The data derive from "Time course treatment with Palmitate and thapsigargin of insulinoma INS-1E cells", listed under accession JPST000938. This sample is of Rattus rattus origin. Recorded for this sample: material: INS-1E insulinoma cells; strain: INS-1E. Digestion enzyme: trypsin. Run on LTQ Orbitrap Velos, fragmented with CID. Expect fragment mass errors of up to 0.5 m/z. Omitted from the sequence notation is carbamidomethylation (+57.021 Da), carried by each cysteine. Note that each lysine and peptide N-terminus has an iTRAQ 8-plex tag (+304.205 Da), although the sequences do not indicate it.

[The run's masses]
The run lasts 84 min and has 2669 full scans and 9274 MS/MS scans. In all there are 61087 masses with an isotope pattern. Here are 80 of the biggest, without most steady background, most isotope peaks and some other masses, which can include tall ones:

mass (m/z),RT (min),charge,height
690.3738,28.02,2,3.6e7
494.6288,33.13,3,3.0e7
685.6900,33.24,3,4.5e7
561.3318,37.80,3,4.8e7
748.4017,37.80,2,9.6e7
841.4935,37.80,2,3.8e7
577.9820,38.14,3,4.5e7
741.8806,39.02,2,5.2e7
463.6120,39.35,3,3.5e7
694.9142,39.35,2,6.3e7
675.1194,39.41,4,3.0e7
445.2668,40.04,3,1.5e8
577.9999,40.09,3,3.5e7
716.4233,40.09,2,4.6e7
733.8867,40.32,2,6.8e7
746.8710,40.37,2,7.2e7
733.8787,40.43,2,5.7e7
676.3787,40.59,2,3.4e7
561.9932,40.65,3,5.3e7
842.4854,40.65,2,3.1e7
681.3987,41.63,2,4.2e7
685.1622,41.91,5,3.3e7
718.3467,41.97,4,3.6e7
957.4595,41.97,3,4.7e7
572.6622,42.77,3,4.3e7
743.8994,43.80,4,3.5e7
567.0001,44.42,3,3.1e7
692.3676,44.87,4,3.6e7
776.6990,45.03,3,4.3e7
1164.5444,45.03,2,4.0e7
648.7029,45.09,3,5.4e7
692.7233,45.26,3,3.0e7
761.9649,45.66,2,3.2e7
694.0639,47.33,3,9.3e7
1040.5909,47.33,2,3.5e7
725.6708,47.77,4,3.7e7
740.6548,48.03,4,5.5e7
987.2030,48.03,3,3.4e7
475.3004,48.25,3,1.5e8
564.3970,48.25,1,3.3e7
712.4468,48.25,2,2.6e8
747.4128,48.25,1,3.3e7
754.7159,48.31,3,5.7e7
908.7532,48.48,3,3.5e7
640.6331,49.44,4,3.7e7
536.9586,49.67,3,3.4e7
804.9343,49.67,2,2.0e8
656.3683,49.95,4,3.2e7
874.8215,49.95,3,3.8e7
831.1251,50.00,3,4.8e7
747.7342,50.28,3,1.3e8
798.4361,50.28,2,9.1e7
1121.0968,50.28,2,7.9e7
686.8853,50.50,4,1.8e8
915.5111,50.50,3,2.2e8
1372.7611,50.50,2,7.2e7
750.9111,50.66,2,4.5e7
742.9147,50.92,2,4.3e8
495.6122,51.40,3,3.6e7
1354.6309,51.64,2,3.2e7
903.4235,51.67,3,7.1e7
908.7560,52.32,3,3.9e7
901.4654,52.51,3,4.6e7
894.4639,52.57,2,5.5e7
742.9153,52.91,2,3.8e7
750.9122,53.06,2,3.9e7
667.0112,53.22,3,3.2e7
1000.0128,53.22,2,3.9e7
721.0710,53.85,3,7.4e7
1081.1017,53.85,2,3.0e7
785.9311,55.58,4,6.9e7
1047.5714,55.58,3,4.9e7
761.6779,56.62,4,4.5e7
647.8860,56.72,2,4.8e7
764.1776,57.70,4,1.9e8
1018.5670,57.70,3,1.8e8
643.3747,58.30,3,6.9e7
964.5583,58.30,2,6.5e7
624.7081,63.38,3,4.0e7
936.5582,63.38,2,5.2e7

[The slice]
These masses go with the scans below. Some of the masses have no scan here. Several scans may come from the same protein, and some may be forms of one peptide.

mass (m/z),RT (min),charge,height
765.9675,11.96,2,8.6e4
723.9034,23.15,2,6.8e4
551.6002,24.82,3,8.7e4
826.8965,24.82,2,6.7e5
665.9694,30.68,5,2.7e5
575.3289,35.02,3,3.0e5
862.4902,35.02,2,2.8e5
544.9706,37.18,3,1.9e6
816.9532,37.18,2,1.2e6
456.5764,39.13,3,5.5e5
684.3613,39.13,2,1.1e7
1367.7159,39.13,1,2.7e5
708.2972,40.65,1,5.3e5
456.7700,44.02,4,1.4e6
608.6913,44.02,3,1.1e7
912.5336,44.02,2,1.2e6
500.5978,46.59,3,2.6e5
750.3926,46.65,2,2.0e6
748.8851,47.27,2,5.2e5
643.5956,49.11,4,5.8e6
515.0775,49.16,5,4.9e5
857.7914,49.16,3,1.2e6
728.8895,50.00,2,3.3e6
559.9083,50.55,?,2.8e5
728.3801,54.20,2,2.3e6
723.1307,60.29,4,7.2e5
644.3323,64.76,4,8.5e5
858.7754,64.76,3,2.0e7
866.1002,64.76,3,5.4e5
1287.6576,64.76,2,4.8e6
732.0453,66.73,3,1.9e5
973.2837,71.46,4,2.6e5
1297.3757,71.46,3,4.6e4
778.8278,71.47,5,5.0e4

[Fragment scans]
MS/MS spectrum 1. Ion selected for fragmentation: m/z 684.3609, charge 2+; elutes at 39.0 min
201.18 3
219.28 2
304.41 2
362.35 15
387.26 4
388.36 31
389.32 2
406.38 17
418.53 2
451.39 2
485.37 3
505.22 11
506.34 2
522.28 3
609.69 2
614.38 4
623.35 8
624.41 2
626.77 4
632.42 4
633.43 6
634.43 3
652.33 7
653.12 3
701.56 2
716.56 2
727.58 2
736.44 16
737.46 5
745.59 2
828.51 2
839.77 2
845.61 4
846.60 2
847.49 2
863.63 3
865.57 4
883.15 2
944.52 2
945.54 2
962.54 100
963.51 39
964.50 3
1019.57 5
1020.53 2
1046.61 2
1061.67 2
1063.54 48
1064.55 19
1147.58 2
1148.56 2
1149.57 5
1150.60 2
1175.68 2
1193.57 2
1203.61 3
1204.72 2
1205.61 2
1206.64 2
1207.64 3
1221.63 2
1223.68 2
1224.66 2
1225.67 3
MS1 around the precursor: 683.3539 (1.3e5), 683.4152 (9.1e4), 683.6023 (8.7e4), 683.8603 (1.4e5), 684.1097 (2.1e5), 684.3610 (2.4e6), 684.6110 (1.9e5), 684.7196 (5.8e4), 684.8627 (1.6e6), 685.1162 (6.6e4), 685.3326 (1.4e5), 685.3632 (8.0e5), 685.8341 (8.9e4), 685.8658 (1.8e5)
Peaks accounted for:
- 522.28: y3 +W(diox)ER
- 623.35: y4 +T
- 736.44: y5 +L
- 865.57: y6 +E
- 962.54: y7 +P
- 406.38: b1 +T
- 632.42: b3 +PE
- 745.59: b4 +L
- 1193.57: b7 +TW(diox)E
- 505.22: y3-NH3
- 847.49: y6-H2O
- 944.52: y7-H2O
- 485.37: b2-H2O
- 614.38: b3-H2O
- 828.51: b5-H2O
- 1046.61: b6-H2O
- 1175.68: b7-H2O
- 506.34: y3-NH3 isotope
- 624.41: y4 isotope
- 737.46: y5 isotope
- 963.51: y7 isotope
Proposed peptide: TPELTW(diox)ER
Chance of being right: 0.90

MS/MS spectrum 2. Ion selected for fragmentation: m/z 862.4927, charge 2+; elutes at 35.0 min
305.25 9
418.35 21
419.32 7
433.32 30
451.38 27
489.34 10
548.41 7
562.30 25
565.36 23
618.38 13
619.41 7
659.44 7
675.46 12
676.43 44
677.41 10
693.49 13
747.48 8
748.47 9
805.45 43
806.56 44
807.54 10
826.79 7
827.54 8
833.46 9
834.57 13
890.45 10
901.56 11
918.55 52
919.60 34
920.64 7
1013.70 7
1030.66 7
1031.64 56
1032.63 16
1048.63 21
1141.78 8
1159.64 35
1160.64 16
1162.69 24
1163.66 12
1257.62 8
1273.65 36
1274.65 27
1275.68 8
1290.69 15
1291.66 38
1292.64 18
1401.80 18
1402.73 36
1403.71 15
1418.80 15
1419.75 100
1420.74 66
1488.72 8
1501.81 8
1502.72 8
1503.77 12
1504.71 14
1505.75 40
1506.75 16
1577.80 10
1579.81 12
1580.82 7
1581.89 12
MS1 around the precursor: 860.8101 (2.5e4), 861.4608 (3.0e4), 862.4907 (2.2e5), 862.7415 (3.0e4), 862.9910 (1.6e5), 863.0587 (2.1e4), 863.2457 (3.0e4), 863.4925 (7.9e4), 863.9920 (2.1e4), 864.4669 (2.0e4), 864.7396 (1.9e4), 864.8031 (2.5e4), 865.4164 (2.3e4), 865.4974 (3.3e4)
Peaks accounted for:
- 451.38: y1 +K
- 565.36: y2 +N
- 693.49: y3 +Q
- 806.56: y4 +L
- 919.60: y5 +L
- 1048.63: y6 +E
- 1162.69: y7 +N
- 1291.66: y8 +E
- 433.32: b1 +Q
- 562.30: b2 +E
- 676.43: b3 +N
- 805.45: b4 +E
- 918.55: b5 +L
- 1031.64: b6 +L
- 1159.64: b7 +Q
- 1273.65: b8 +N
- 548.41: y2-NH3
- 675.46: y3-H2O
- 1030.66: y6-H2O
- 659.44: b3-NH3
- 1013.70: b6-H2O
- 901.56: b5-NH3 or y5-H2O
- 677.41: b3 isotope
- 807.54: y4 isotope
- 920.64: y5 isotope
- 1032.63: b6 isotope
- 1160.64: b7 isotope
- 1163.66: y7 isotope
- 1274.65: b8 isotope
- 1292.64: y8 isotope
Proposed peptide: QENELLQNK
Chance of being right: 0.99

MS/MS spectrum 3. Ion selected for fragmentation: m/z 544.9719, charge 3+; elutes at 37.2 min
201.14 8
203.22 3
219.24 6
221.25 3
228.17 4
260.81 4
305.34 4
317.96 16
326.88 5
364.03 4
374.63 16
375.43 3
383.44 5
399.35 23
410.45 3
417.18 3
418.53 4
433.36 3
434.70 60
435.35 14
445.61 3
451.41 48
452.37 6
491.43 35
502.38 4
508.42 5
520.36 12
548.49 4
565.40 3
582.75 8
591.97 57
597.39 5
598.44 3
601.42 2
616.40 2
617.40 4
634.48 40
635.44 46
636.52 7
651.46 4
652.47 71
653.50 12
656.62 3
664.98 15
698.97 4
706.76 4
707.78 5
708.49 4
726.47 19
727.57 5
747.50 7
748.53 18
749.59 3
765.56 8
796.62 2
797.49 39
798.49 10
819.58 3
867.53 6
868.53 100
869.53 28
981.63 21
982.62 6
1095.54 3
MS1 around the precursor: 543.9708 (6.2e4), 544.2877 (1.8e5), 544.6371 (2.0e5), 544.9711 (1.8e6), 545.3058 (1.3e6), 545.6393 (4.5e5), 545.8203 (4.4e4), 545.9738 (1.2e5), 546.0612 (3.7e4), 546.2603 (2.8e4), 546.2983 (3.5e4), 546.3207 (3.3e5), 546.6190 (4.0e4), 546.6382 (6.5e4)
Peaks accounted for:
- 451.41: y1 +K
- 652.47: y3 +NS
- 326.88: y3++
- 765.56: y4 +L
- 383.44: y4++
- 597.39: b2 +EY
- 726.47: b3 +E
- 797.49: b4 +A
- 399.35: b4++
- 868.53: b5 +A
- 434.70: b5++
- 981.63: b6 +L
- 491.43: b6++
- 548.49: b7++ +N
- 591.97: b8++ +S
- 433.36: y1-H2O
- 520.36: y2-H2O
- 634.48: y3-H2O
- 635.44: y3-NH3
- 748.53: y4-NH3
- 819.58: y5-NH3
- 708.49: b3-H2O
- 374.63: y4-H2O++ or y4-NH3++
- 452.37: y1 isotope
- 636.52: y3-NH3 isotope
- 653.50: y3 isotope
- 727.57: b3 isotope
- 749.59: y4-NH3 isotope
- 798.49: b4 isotope
- 869.53: b5 isotope
- 982.62: b6 isotope
Proposed peptide: EYEAALNSK
Chance of being right: 0.99

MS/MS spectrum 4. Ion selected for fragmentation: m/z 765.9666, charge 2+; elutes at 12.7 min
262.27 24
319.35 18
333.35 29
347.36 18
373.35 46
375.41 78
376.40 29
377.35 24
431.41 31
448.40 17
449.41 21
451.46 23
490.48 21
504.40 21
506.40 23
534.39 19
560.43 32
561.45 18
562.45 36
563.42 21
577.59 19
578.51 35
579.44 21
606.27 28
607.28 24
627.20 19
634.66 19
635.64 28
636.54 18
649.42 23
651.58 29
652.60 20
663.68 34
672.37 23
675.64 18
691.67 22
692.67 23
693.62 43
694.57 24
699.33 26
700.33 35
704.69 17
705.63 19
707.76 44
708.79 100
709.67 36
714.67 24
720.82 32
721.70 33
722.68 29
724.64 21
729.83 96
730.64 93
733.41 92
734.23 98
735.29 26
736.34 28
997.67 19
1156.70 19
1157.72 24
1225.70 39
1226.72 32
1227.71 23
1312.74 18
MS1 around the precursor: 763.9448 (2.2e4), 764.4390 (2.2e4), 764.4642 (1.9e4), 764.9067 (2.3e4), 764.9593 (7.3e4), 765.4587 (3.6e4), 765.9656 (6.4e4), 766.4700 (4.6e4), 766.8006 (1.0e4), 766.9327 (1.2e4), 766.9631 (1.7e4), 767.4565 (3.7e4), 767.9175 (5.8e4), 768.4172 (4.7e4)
Peaks accounted for: none
Proposed peptide: no peptide assigned

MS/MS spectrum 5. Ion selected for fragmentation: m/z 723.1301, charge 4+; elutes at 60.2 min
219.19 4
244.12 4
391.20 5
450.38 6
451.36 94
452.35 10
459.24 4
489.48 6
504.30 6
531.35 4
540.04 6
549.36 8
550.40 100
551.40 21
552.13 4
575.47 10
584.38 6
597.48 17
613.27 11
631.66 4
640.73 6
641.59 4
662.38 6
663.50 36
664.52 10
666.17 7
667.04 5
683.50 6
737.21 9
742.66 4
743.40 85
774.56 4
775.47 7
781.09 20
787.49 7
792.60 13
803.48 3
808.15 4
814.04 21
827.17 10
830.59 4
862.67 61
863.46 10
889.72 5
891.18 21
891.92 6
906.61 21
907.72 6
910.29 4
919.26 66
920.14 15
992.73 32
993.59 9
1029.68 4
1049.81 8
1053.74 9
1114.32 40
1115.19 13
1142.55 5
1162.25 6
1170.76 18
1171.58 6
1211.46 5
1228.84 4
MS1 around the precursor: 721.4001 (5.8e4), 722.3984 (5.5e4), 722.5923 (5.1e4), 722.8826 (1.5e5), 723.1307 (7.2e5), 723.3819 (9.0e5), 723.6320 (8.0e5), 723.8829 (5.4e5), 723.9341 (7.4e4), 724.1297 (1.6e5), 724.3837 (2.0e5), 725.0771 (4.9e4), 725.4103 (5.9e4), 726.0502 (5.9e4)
Peaks accounted for:
- 451.36: y1 +K
- 550.40: y2 +V
- 663.50: y3 +L
- 792.60: y4 +E
- 906.61: y5 +N
- 1053.74: y6 +F
- 584.38: b3 +AAH
- 683.50: b4 +V
- 830.59: b5 +F
- 489.48: b6++ +F
- 540.04: b7++ +T
- 597.48: b8++ +D
- 827.17: b12++
- 862.67: b13++ +A
- 919.26: b14++ +L
- 992.73: b15++ +F
- 1114.32: b17++ +NE
- 1170.76: b18++ +L
- 774.56: y4-H2O
- 452.35: y1 isotope
- 551.40: y2 isotope
- 664.52: y3 isotope
- 907.72: y5 isotope
Proposed peptide: AAHVFFTDSCPDALFNELVK
Chance of being right: 0.99

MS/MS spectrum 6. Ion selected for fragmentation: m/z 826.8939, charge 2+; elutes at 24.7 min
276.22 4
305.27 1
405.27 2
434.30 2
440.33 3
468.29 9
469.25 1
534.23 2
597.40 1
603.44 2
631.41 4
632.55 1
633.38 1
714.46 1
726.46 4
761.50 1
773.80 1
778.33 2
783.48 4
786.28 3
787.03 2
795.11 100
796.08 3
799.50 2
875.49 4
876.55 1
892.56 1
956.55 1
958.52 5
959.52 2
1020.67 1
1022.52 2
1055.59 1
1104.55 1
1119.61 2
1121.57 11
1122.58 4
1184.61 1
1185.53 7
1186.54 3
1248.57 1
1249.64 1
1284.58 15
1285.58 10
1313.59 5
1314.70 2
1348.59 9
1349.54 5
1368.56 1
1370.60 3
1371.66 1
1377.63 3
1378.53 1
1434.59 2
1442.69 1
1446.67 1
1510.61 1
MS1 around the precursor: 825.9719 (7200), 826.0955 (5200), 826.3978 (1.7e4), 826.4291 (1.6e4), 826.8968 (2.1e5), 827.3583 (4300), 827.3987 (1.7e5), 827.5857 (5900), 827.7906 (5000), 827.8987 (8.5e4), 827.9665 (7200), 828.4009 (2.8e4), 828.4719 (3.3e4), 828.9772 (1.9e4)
Peaks accounted for:
- 276.22: y2 +TR
- 405.27: y3 +E
- 1185.53: y9
- 468.29: b1 +Y
- 631.41: b2 +Y
- 1119.61: b6
- 1377.63: b8 +EE
- 440.33: a1
- 469.25: b1 isotope
- 632.55: b2 isotope
- 1186.54: y9 isotope
- 1378.53: b8 isotope
Proposed peptide: YYM(ox)NQVEETR
Chance of being right: 0.90

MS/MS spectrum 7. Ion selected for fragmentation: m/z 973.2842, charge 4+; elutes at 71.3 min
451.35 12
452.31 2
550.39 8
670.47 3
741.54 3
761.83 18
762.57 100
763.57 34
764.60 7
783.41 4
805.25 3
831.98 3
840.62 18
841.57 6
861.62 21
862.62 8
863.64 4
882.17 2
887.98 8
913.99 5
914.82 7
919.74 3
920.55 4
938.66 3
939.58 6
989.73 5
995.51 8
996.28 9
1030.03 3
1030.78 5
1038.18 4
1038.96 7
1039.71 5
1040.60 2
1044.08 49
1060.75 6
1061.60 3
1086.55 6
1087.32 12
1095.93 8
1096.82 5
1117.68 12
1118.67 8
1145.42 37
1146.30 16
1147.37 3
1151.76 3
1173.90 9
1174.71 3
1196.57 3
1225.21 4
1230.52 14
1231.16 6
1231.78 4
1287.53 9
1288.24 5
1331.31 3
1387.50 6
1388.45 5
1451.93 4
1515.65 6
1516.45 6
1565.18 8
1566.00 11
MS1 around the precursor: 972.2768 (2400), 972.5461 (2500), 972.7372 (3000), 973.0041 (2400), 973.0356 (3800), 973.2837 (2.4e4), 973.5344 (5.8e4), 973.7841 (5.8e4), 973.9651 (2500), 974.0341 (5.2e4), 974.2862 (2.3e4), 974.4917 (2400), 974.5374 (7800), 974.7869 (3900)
Peaks accounted for:
- 451.35: y1 +K
- 550.39: y2 +V
- 762.57: y4 +PD
- 861.62: y5 +V
- 989.73: y6 +Q
- 1060.75: y7 +A
- 1117.68: y8 +G
- 761.83: b11++
- 840.62: b13++ +SA
- 913.99: b14++ +F
- 995.51: b15++ +Y
- 1038.96: b16++ +S
- 1145.42: b18++ +IV
- 1173.90: b19++ +G
- 1230.52: b20++ +L
- 1287.53: b21++ +N
- 1387.50: b23++ +SL
- 1565.18: b27++
- 452.31: y1 isotope
- 763.57: y4 isotope
- 862.62: y5 isotope
- 1061.60: y7 isotope
- 1118.67: y8 isotope
Proposed peptide: ASLDRPFTSLESAFYSIVGLNSLGAQVPDVK
Chance of being right: 0.99

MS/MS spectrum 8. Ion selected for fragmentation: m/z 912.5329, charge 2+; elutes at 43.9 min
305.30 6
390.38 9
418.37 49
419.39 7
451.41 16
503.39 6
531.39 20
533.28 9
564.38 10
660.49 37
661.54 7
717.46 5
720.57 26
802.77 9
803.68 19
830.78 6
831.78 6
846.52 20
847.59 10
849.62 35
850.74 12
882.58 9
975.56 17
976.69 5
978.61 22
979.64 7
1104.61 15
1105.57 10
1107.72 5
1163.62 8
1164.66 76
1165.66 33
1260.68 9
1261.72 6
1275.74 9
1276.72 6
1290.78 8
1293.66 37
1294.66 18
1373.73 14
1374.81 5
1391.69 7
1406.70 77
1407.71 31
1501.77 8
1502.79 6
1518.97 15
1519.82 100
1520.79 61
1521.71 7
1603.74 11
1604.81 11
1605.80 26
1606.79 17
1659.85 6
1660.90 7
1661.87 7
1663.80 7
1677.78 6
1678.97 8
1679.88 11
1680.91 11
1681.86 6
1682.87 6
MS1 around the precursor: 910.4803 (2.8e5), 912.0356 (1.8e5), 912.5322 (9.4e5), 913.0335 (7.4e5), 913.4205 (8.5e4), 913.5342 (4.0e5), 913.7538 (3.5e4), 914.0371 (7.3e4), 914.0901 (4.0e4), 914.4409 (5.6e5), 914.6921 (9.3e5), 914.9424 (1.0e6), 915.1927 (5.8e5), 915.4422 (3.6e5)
Peaks accounted for:
- 451.41: y1 +K
- 564.38: y2 +L
- 720.57: y3 +R
- 849.62: y4 +E
- 978.61: y5 +E
- 1107.72: y6 +E
- 1164.66: y7 +G
- 1293.66: y8 +E
- 1406.70: y9 +L
- 418.37: b1 +L
- 531.39: b2 +L
- 660.49: b3 +E
- 717.46: b4 +G
- 846.52: b5 +E
- 975.56: b6 +E
- 1104.61: b7 +E
- 1260.68: b8 +R
- 1373.73: b9 +L
- 1275.74: y8-H2O
- 390.38: a1
- 503.39: a2
- 419.39: b1 isotope
- 661.54: b3 isotope
- 847.59: b5 isotope
- 850.74: y4 isotope
- 976.69: b6 isotope
- 979.64: y5 isotope
- 1105.57: b7 isotope
- 1165.66: y7 isotope
- 1261.72: b8 isotope
- 1294.66: y8 isotope
- 1374.81: b9 isotope
- 1407.71: y9 isotope
Proposed peptide: LLEGEEERLK
Chance of being right: 0.99

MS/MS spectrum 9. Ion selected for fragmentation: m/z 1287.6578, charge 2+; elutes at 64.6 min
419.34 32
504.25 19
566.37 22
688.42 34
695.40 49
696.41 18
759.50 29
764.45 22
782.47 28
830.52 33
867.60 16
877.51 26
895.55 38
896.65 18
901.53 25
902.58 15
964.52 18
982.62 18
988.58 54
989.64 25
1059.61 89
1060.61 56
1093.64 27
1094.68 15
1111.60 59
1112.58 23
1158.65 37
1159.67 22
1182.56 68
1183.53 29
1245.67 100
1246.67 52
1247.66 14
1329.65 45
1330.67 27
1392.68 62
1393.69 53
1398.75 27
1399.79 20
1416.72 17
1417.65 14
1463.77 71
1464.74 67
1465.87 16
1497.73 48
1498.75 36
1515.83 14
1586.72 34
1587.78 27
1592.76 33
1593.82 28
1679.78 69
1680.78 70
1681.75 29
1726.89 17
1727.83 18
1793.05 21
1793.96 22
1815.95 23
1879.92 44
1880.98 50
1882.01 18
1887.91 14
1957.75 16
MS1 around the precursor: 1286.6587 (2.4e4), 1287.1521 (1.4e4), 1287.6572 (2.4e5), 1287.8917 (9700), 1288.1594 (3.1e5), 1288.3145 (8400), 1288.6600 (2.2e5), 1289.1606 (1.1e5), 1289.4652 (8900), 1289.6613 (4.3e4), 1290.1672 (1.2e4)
Peaks accounted for:
- 504.25: y4
- 688.42: y6 +AL
- 759.50: y7 +A
- 830.52: y8 +A
- 901.53: y9 +A
- 988.58: y10 +S
- 1059.61: y11 +A
- 1158.65: y12 +V
- 1245.67: y13 +S
- 1392.68: y14 +F
- 1463.77: y15 +A
- 1592.76: y16 +E
- 1679.78: y17 +S
- 1793.05: y18 +L
- 1879.92: y19 +S
- 419.34: b1 +N
- 566.37: b2 +F
- 695.40: b3 +E
- 782.47: b4 +S
- 895.55: b5 +L
- 982.62: b6 +S
- 1111.60: b7 +E
- 1182.56: b8 +A
- 1329.65: b9 +F
- 1416.72: b10 +S
- 1515.83: b11 +V
- 1586.72: b12 +A
- 1815.95: b15 +SAA
- 764.45: b4-H2O
- 877.51: b5-H2O
- 964.52: b6-H2O
- 1093.64: b7-H2O
- 1398.75: b10-H2O
- 1497.73: b11-H2O
- 1726.89: b14-H2O
- 867.60: a5
- 696.41: b3 isotope
- 896.65: b5 isotope
- 902.58: y9 isotope
- 989.64: y10 isotope
- 1060.61: y11 isotope
- 1094.68: b7-H2O isotope
- 1112.58: b7 isotope
- 1159.67: y12 isotope
- 1183.53: b8 isotope
- 1246.67: y13 isotope
- 1330.67: b9 isotope
- 1393.69: y14 isotope
- 1399.79: b10-H2O isotope
- 1417.65: b10 isotope
- 1464.74: y15 isotope
- 1498.75: b11-H2O isotope
- 1587.78: b12 isotope
- 1593.82: y16 isotope
- 1680.78: y17 isotope
- 1793.96: y18 isotope
- 1880.98: y19 isotope
Proposed peptide: NFESLSEAFSVASAAAALSQNR
Chance of being right: 0.99

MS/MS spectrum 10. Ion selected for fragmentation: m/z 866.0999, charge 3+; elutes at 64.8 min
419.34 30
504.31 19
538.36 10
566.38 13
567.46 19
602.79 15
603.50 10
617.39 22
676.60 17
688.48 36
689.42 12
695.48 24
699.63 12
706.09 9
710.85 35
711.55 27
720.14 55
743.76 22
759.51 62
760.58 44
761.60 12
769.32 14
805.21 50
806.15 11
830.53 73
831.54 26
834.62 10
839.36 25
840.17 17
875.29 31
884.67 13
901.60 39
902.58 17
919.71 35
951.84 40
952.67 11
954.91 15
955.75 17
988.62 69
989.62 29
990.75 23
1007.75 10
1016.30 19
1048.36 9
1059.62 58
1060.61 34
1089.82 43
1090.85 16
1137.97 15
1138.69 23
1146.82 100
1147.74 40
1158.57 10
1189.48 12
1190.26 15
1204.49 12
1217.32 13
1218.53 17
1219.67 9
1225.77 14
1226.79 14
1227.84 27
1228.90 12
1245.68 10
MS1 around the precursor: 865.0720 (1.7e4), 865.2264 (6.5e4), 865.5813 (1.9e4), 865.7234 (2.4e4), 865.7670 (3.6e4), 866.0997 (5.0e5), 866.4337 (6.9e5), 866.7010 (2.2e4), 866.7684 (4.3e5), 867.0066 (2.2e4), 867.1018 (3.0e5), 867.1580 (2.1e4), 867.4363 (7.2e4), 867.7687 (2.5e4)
Relative to scan 9, the neutral mass is about 21.98 Da heavier. Shared peaks include that scan's y4, y6, y7, y8, y9, y10, y11 and y13.
Peaks accounted for:
- 504.31: y4
- 617.39: y5 +L
- 688.48: y6 +A
- 759.51: y7 +A
- 830.53: y8 +A
- 901.60: y9 +A
- 988.62: y10 +S
- 1059.62: y11 +A
- 1245.68: y13 +SV
- 951.84: y19++
- 1016.30: y20++ +E
- 1089.82: y21++ +F
- 419.34: b1 +N
- 566.38: b2 +F
- 695.48: b3 +E
- 805.21: b12++
- 919.71: b15++ +SAA
- 875.29: b14-H2O++
- 538.36: a2
- 689.42: y6 isotope
- 831.54: y8 isotope
- 902.58: y9 isotope
- 989.62: y10 isotope
- 1060.61: y11 isotope
Proposed peptide: NFESLSEAFSVASAAAALSQNR plus a sodium ion in place of a proton (+21.982 Da), site not determined
Chance of being right: 0.90

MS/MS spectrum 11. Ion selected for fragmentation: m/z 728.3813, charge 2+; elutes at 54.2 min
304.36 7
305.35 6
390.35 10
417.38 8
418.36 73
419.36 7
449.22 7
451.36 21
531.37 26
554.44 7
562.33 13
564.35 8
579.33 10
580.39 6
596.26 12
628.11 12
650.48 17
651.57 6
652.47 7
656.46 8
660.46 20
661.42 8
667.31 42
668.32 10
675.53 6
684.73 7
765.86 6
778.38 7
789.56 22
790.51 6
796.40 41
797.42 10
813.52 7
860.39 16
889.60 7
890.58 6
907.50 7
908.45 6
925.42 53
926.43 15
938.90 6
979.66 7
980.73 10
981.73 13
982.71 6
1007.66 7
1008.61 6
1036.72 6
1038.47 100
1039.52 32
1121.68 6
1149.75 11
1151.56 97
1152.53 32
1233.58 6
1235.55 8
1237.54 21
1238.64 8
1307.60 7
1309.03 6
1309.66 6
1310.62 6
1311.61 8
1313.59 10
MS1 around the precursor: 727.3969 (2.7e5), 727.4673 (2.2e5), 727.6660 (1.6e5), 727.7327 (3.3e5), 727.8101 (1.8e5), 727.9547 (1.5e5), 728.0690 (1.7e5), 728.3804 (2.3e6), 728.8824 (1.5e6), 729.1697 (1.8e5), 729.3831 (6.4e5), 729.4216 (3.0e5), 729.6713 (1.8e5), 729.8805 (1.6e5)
Peaks accounted for:
- 449.22: y3 +NCR
- 596.26: y4 +F
- 667.31: y5 +A
- 796.40: y6 +E
- 925.42: y7 +E
- 1038.47: y8 +L
- 418.36: b1 +L
- 531.37: b2 +L
- 660.46: b3 +E
- 789.56: b4 +E
- 860.39: b5 +A
- 1007.66: b6 +F
- 1121.68: b7 +N
- 579.33: y4-NH3
- 778.38: y6-H2O
- 907.50: y7-H2O
- 390.35: a1
- 979.66: a6
- 419.36: b1 isotope
- 661.42: b3 isotope
- 668.32: y5 isotope
- 790.51: b4 isotope
- 797.42: y6 isotope
- 926.43: y7 isotope
- 1039.52: y8 isotope
Proposed peptide: LLEEAFNCR
Chance of being right: 0.99

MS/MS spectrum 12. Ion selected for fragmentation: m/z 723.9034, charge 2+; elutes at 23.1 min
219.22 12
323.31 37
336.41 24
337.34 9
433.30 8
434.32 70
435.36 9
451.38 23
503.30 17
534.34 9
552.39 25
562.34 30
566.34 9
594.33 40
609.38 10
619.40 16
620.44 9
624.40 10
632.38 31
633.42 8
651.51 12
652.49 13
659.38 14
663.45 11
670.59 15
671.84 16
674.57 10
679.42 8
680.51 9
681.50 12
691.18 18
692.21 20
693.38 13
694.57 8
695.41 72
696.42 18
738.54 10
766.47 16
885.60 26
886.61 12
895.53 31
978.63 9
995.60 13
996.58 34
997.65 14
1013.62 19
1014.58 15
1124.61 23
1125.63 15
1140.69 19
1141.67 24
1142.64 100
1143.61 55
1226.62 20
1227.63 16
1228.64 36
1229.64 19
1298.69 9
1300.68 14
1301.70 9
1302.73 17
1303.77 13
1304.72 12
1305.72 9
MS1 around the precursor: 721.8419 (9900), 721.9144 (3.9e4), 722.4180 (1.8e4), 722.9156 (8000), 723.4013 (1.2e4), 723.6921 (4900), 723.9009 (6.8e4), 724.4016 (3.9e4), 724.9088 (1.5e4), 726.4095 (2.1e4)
Peaks accounted for:
- 451.38: y1 +K
- 552.39: y2 +T
- 681.50: y3 +E
- 885.60: y5 +GF
- 1013.62: y6 +Q
- 434.32: b1 +E
- 562.34: b2 +Q
- 619.40: b3 +G
- 766.47: b4 +F
- 895.53: b5 +E
- 996.58: b6 +T
- 433.30: y1-H2O
- 663.45: y3-H2O
- 995.60: y6-H2O
- 978.63: b6-H2O
- 534.34: a2
- 435.36: b1 isotope
- 886.61: y5 isotope
- 997.65: b6 isotope
- 1014.58: y6 isotope
Proposed peptide: EQGFETK
Chance of being right: 0.99

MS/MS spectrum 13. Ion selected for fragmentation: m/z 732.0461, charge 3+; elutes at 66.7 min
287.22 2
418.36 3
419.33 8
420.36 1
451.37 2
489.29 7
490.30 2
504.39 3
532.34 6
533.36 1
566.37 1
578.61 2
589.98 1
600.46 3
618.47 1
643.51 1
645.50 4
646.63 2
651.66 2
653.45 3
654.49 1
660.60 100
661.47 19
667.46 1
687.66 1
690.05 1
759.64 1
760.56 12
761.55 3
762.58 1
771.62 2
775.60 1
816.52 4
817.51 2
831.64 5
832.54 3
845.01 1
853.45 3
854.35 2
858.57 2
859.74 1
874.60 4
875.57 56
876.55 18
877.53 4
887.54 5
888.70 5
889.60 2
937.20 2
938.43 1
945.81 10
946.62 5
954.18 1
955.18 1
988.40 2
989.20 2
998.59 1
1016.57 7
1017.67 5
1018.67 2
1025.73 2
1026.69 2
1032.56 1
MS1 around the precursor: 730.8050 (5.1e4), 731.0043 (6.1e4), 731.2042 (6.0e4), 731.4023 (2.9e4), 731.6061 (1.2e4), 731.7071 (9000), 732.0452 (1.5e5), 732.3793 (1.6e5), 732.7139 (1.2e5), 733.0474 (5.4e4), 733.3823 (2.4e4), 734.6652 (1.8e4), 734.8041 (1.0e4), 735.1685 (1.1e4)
Peaks accounted for:
- 653.45: y4
- 816.52: y5 +Y
- 887.54: y6 +A
- 1016.57: y7 +E
- 660.60: y9++ +FR
- 888.70: y13++
- 419.33: b1 +N
- 532.34: b2 +I
- 645.50: b3 +L
- 760.56: b4 +D
- 875.57: b5 +D
- 489.29: y3-NH3
- 858.57: b5-NH3
- 945.81: b12-NH3++
- 504.39: a2
- 420.36: b1 isotope
- 490.30: y3-NH3 isotope
- 533.36: b2 isotope
- 646.63: b3 isotope
- 654.49: y4 isotope
- 761.55: b4 isotope
- 817.51: y5 isotope
- 859.74: b5-NH3 isotope
- 876.55: b5 isotope
- 1017.67: y7 isotope
Proposed peptide: NILDDFREAYFW(diox)LR
Chance of being right: 0.85

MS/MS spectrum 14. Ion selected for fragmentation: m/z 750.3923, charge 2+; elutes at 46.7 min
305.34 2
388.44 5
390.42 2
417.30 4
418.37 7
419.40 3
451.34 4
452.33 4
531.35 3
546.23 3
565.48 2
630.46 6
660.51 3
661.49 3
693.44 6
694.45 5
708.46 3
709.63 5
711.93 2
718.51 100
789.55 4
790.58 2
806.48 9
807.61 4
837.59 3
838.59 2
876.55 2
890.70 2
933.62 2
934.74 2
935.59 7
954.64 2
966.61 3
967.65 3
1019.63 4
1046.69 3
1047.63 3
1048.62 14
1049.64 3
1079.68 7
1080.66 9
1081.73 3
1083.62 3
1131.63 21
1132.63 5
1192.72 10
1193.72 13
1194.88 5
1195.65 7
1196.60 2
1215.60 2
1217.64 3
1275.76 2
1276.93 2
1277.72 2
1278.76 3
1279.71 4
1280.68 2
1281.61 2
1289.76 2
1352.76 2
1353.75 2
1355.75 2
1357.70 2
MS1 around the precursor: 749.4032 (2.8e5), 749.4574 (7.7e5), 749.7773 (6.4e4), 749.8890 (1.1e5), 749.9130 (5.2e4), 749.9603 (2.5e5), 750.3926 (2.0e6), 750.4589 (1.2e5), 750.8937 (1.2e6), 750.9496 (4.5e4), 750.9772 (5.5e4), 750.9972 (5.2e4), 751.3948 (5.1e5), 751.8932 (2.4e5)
Peaks accounted for:
- 417.30: y3 +QNR
- 693.44: y5 +FE
- 806.48: y6 +L
- 935.59: y7 +E
- 1048.62: y8 +L
- 452.33: b1 +M(ox)
- 694.45: b3 +LE
- 954.64: b5 +LF
- 1083.62: b6 +E
- 1193.72: b7-H2O
- 1049.64: y8 isotope
- 1194.88: b7-H2O isotope
Proposed peptide: M(ox)LELFEQNR
Chance of being right: 0.99

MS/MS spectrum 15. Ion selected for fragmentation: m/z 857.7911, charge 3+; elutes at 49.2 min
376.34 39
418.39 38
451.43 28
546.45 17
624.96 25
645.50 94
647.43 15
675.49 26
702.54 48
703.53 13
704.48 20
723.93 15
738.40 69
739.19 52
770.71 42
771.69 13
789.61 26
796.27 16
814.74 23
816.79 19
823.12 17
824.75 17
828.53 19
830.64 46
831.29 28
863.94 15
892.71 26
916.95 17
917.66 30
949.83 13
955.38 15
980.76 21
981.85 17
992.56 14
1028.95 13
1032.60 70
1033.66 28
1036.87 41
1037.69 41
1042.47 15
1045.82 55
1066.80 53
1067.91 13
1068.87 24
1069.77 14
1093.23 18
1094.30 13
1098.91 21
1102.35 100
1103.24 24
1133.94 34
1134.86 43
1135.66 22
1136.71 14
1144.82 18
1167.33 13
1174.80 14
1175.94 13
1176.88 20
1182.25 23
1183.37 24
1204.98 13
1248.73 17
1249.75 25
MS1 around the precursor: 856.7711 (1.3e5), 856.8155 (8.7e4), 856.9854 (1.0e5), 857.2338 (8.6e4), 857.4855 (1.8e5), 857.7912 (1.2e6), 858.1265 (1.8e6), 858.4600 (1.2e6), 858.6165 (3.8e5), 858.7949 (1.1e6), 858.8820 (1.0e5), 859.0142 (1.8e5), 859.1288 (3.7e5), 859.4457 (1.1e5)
Peaks accounted for:
- 376.34: y3 +NSR
- 770.71: y10++
- 892.71: y12++ +ED
- 418.39: b1 +I
- 546.45: b2 +Q
- 675.49: b3 +E
- 917.66: b5 +LE
- 1032.60: b6 +D
- 1098.91: b13++
- 1033.66: b6 isotope
Proposed peptide: IQELEDM(ox)LAKERDNSR
Chance of being right: 0.98

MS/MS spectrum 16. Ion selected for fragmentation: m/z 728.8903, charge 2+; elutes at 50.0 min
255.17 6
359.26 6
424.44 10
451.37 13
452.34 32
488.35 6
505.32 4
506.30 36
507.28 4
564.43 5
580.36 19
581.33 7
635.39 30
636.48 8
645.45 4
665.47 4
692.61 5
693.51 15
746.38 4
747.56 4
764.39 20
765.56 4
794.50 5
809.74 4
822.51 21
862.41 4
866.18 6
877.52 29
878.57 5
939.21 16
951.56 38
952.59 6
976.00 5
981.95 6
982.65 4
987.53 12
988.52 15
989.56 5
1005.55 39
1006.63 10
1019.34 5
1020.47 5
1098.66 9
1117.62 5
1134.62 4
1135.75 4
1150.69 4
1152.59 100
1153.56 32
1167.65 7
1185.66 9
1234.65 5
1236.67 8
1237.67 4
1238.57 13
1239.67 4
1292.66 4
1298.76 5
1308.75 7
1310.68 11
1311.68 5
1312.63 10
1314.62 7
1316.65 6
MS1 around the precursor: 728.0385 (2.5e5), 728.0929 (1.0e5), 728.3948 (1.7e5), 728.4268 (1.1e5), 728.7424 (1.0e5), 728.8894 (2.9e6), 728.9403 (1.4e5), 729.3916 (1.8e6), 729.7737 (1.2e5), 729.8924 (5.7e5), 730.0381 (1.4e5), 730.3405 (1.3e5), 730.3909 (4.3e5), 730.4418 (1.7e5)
Peaks accounted for:
- 359.26: y3 +SPR
- 506.30: y4 +F
- 635.39: y5 +E
- 764.39: y6 +E
- 877.52: y7 +L
- 1005.55: y8 +Q
- 452.34: b1 +F
- 580.36: b2 +Q
- 693.51: b3 +L
- 822.51: b4 +E
- 951.56: b5 +E
- 1098.66: b6 +F
- 1185.66: b7 +S
- 255.17: y2-NH3
- 488.35: y4-H2O
- 746.38: y6-H2O
- 987.53: y8-H2O
- 988.52: y8-NH3
- 1167.65: b7-H2O
- 424.44: a1
- 665.47: a3
- 794.50: a4
- 507.28: y4 isotope
- 581.33: b2 isotope
- 636.48: y5 isotope
- 765.56: y6 isotope
- 878.57: y7 isotope
- 952.59: b5 isotope
- 989.56: y8-NH3 isotope
- 1006.63: y8 isotope
Proposed peptide: FQLEEFSPR
Chance of being right: 0.99

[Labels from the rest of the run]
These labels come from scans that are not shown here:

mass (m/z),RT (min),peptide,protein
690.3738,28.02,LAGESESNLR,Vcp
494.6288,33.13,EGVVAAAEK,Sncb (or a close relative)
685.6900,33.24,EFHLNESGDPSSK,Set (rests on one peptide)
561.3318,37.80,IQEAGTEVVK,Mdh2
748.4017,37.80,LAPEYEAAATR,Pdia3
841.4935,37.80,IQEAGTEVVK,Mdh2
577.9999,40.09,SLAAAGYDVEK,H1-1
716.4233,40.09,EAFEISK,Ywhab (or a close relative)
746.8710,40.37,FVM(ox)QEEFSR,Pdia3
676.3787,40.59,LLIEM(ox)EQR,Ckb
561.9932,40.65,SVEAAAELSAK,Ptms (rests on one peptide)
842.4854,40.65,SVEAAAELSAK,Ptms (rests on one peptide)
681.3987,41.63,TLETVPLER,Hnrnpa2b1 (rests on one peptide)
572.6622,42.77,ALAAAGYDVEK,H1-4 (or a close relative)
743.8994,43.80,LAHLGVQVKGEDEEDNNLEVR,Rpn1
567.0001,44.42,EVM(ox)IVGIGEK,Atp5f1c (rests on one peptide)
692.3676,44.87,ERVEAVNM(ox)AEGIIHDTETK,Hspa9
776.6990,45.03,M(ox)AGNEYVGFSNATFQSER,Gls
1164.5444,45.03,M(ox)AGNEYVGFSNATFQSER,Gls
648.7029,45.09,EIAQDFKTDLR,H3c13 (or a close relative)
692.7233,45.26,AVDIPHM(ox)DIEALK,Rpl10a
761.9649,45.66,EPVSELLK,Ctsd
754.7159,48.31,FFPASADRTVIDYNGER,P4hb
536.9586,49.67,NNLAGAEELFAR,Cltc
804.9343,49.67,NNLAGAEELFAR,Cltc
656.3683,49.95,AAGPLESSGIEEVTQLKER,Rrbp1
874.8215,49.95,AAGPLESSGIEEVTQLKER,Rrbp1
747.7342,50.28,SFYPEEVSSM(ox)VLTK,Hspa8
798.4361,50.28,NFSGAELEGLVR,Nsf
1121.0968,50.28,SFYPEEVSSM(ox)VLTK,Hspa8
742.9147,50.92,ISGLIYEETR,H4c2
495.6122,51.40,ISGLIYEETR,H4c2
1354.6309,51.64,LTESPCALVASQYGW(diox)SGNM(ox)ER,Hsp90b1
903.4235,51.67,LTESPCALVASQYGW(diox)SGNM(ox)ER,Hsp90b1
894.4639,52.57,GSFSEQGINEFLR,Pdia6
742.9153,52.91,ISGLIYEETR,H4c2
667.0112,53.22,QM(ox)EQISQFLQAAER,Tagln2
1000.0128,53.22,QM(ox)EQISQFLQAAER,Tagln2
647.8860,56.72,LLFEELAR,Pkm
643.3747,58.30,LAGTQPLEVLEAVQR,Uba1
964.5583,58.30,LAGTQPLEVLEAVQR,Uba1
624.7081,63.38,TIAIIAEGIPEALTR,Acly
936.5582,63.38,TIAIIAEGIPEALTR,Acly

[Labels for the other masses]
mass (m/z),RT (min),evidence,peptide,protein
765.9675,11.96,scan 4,no label,-
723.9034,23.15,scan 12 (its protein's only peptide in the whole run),EQGFETK,Adk (rests on one peptide)
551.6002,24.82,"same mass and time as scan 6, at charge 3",YYM(ox)NQVEETR,Thop1
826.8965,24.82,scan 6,YYM(ox)NQVEETR,Thop1
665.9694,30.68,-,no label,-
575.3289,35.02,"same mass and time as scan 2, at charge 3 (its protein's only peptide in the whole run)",QENELLQNK,Maco1 (rests on one peptide)
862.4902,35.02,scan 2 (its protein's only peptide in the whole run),QENELLQNK,Maco1 (rests on one peptide)
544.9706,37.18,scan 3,EYEAALNSK,Lmnb1
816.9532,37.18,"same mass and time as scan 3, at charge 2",EYEAALNSK,Lmnb1
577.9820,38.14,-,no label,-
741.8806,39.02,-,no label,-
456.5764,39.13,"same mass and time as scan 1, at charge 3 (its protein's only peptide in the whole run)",TPELTW(diox)ER,Ahcyl1 (rests on one peptide)
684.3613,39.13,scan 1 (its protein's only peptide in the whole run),TPELTW(diox)ER,Ahcyl1 (rests on one peptide)
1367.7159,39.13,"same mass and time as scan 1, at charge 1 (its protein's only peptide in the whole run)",TPELTW(diox)ER,Ahcyl1 (rests on one peptide)
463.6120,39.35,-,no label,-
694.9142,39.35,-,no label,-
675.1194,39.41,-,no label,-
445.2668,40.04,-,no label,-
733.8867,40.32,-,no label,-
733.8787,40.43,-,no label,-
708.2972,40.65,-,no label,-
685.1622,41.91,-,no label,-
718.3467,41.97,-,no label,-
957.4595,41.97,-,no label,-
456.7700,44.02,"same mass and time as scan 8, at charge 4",LLEGEEERLK,Lmnb1
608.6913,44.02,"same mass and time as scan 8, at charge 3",LLEGEEERLK,Lmnb1
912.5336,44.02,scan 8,LLEGEEERLK,Lmnb1
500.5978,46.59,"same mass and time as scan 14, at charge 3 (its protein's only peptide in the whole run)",M(ox)LELFEQNR,Tk2 (rests on one peptide)
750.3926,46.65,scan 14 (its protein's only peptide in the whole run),M(ox)LELFEQNR,Tk2 (rests on one peptide)
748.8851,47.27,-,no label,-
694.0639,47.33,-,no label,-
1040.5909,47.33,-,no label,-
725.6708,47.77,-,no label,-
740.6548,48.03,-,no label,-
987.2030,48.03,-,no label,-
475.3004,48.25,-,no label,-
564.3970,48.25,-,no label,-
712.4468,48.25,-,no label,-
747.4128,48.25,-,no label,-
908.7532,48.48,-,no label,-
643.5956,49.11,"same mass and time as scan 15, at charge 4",IQELEDM(ox)LAKERDNSR,Lmnb1
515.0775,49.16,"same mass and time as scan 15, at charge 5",IQELEDM(ox)LAKERDNSR,Lmnb1
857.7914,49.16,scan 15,IQELEDM(ox)LAKERDNSR,Lmnb1
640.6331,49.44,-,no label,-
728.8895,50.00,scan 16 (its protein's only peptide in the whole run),FQLEEFSPR,Cadm4 (rests on one peptide)
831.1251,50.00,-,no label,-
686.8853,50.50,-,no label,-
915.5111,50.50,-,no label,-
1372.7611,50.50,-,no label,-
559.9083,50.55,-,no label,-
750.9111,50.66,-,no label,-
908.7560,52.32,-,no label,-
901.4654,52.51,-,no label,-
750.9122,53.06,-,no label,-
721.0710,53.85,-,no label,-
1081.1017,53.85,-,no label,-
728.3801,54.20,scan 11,LLEEAFNCR,Thop1
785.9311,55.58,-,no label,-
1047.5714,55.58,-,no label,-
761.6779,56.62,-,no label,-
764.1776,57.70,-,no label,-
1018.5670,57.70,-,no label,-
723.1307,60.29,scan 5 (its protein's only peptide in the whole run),AAHVFFTDSCPDALFNELVK,Stxbp1 (rests on one peptide)
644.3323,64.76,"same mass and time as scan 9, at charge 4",NFESLSEAFSVASAAAALSQNR,Rpn2
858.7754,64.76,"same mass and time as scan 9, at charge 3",NFESLSEAFSVASAAAALSQNR,Rpn2
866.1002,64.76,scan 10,NFESLSEAFSVASAAAALSQNR + a sodium ion in place of a proton (+21.982 Da) (site open),Rpn2
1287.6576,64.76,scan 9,NFESLSEAFSVASAAAALSQNR,Rpn2
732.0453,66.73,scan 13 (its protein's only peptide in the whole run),NILDDFREAYFW(diox)LR,Stt3b (rests on one peptide)
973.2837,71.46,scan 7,ASLDRPFTSLESAFYSIVGLNSLGAQVPDVK,Rpn2
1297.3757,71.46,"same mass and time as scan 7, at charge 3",ASLDRPFTSLESAFYSIVGLNSLGAQVPDVK,Rpn2
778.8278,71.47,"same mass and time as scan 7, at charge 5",ASLDRPFTSLESAFYSIVGLNSLGAQVPDVK,Rpn2

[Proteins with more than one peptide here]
- Scans 3, 8 and 15: 3 peptides of Lamin-B1 (Lmnb1, P70615, Rattus norvegicus). These scans cover residues 137-145, 321-336 and 380-389 of its 587 residues.
- Scans 6 and 11: 2 peptides of Thimet oligopeptidase (Thop1, P24155, Rattus norvegicus). These scans cover residues 239-247 and 339-348 of its 687 residues.
- Scans 7, 9 and 10: 2 peptides of Dolichyl-diphosphooligosaccharide--protein glycosyltransferase subunit 2 (Rpn2, P25235, Rattus norvegicus). These scans cover residues 39-69 and 245-266 of its 631 residues.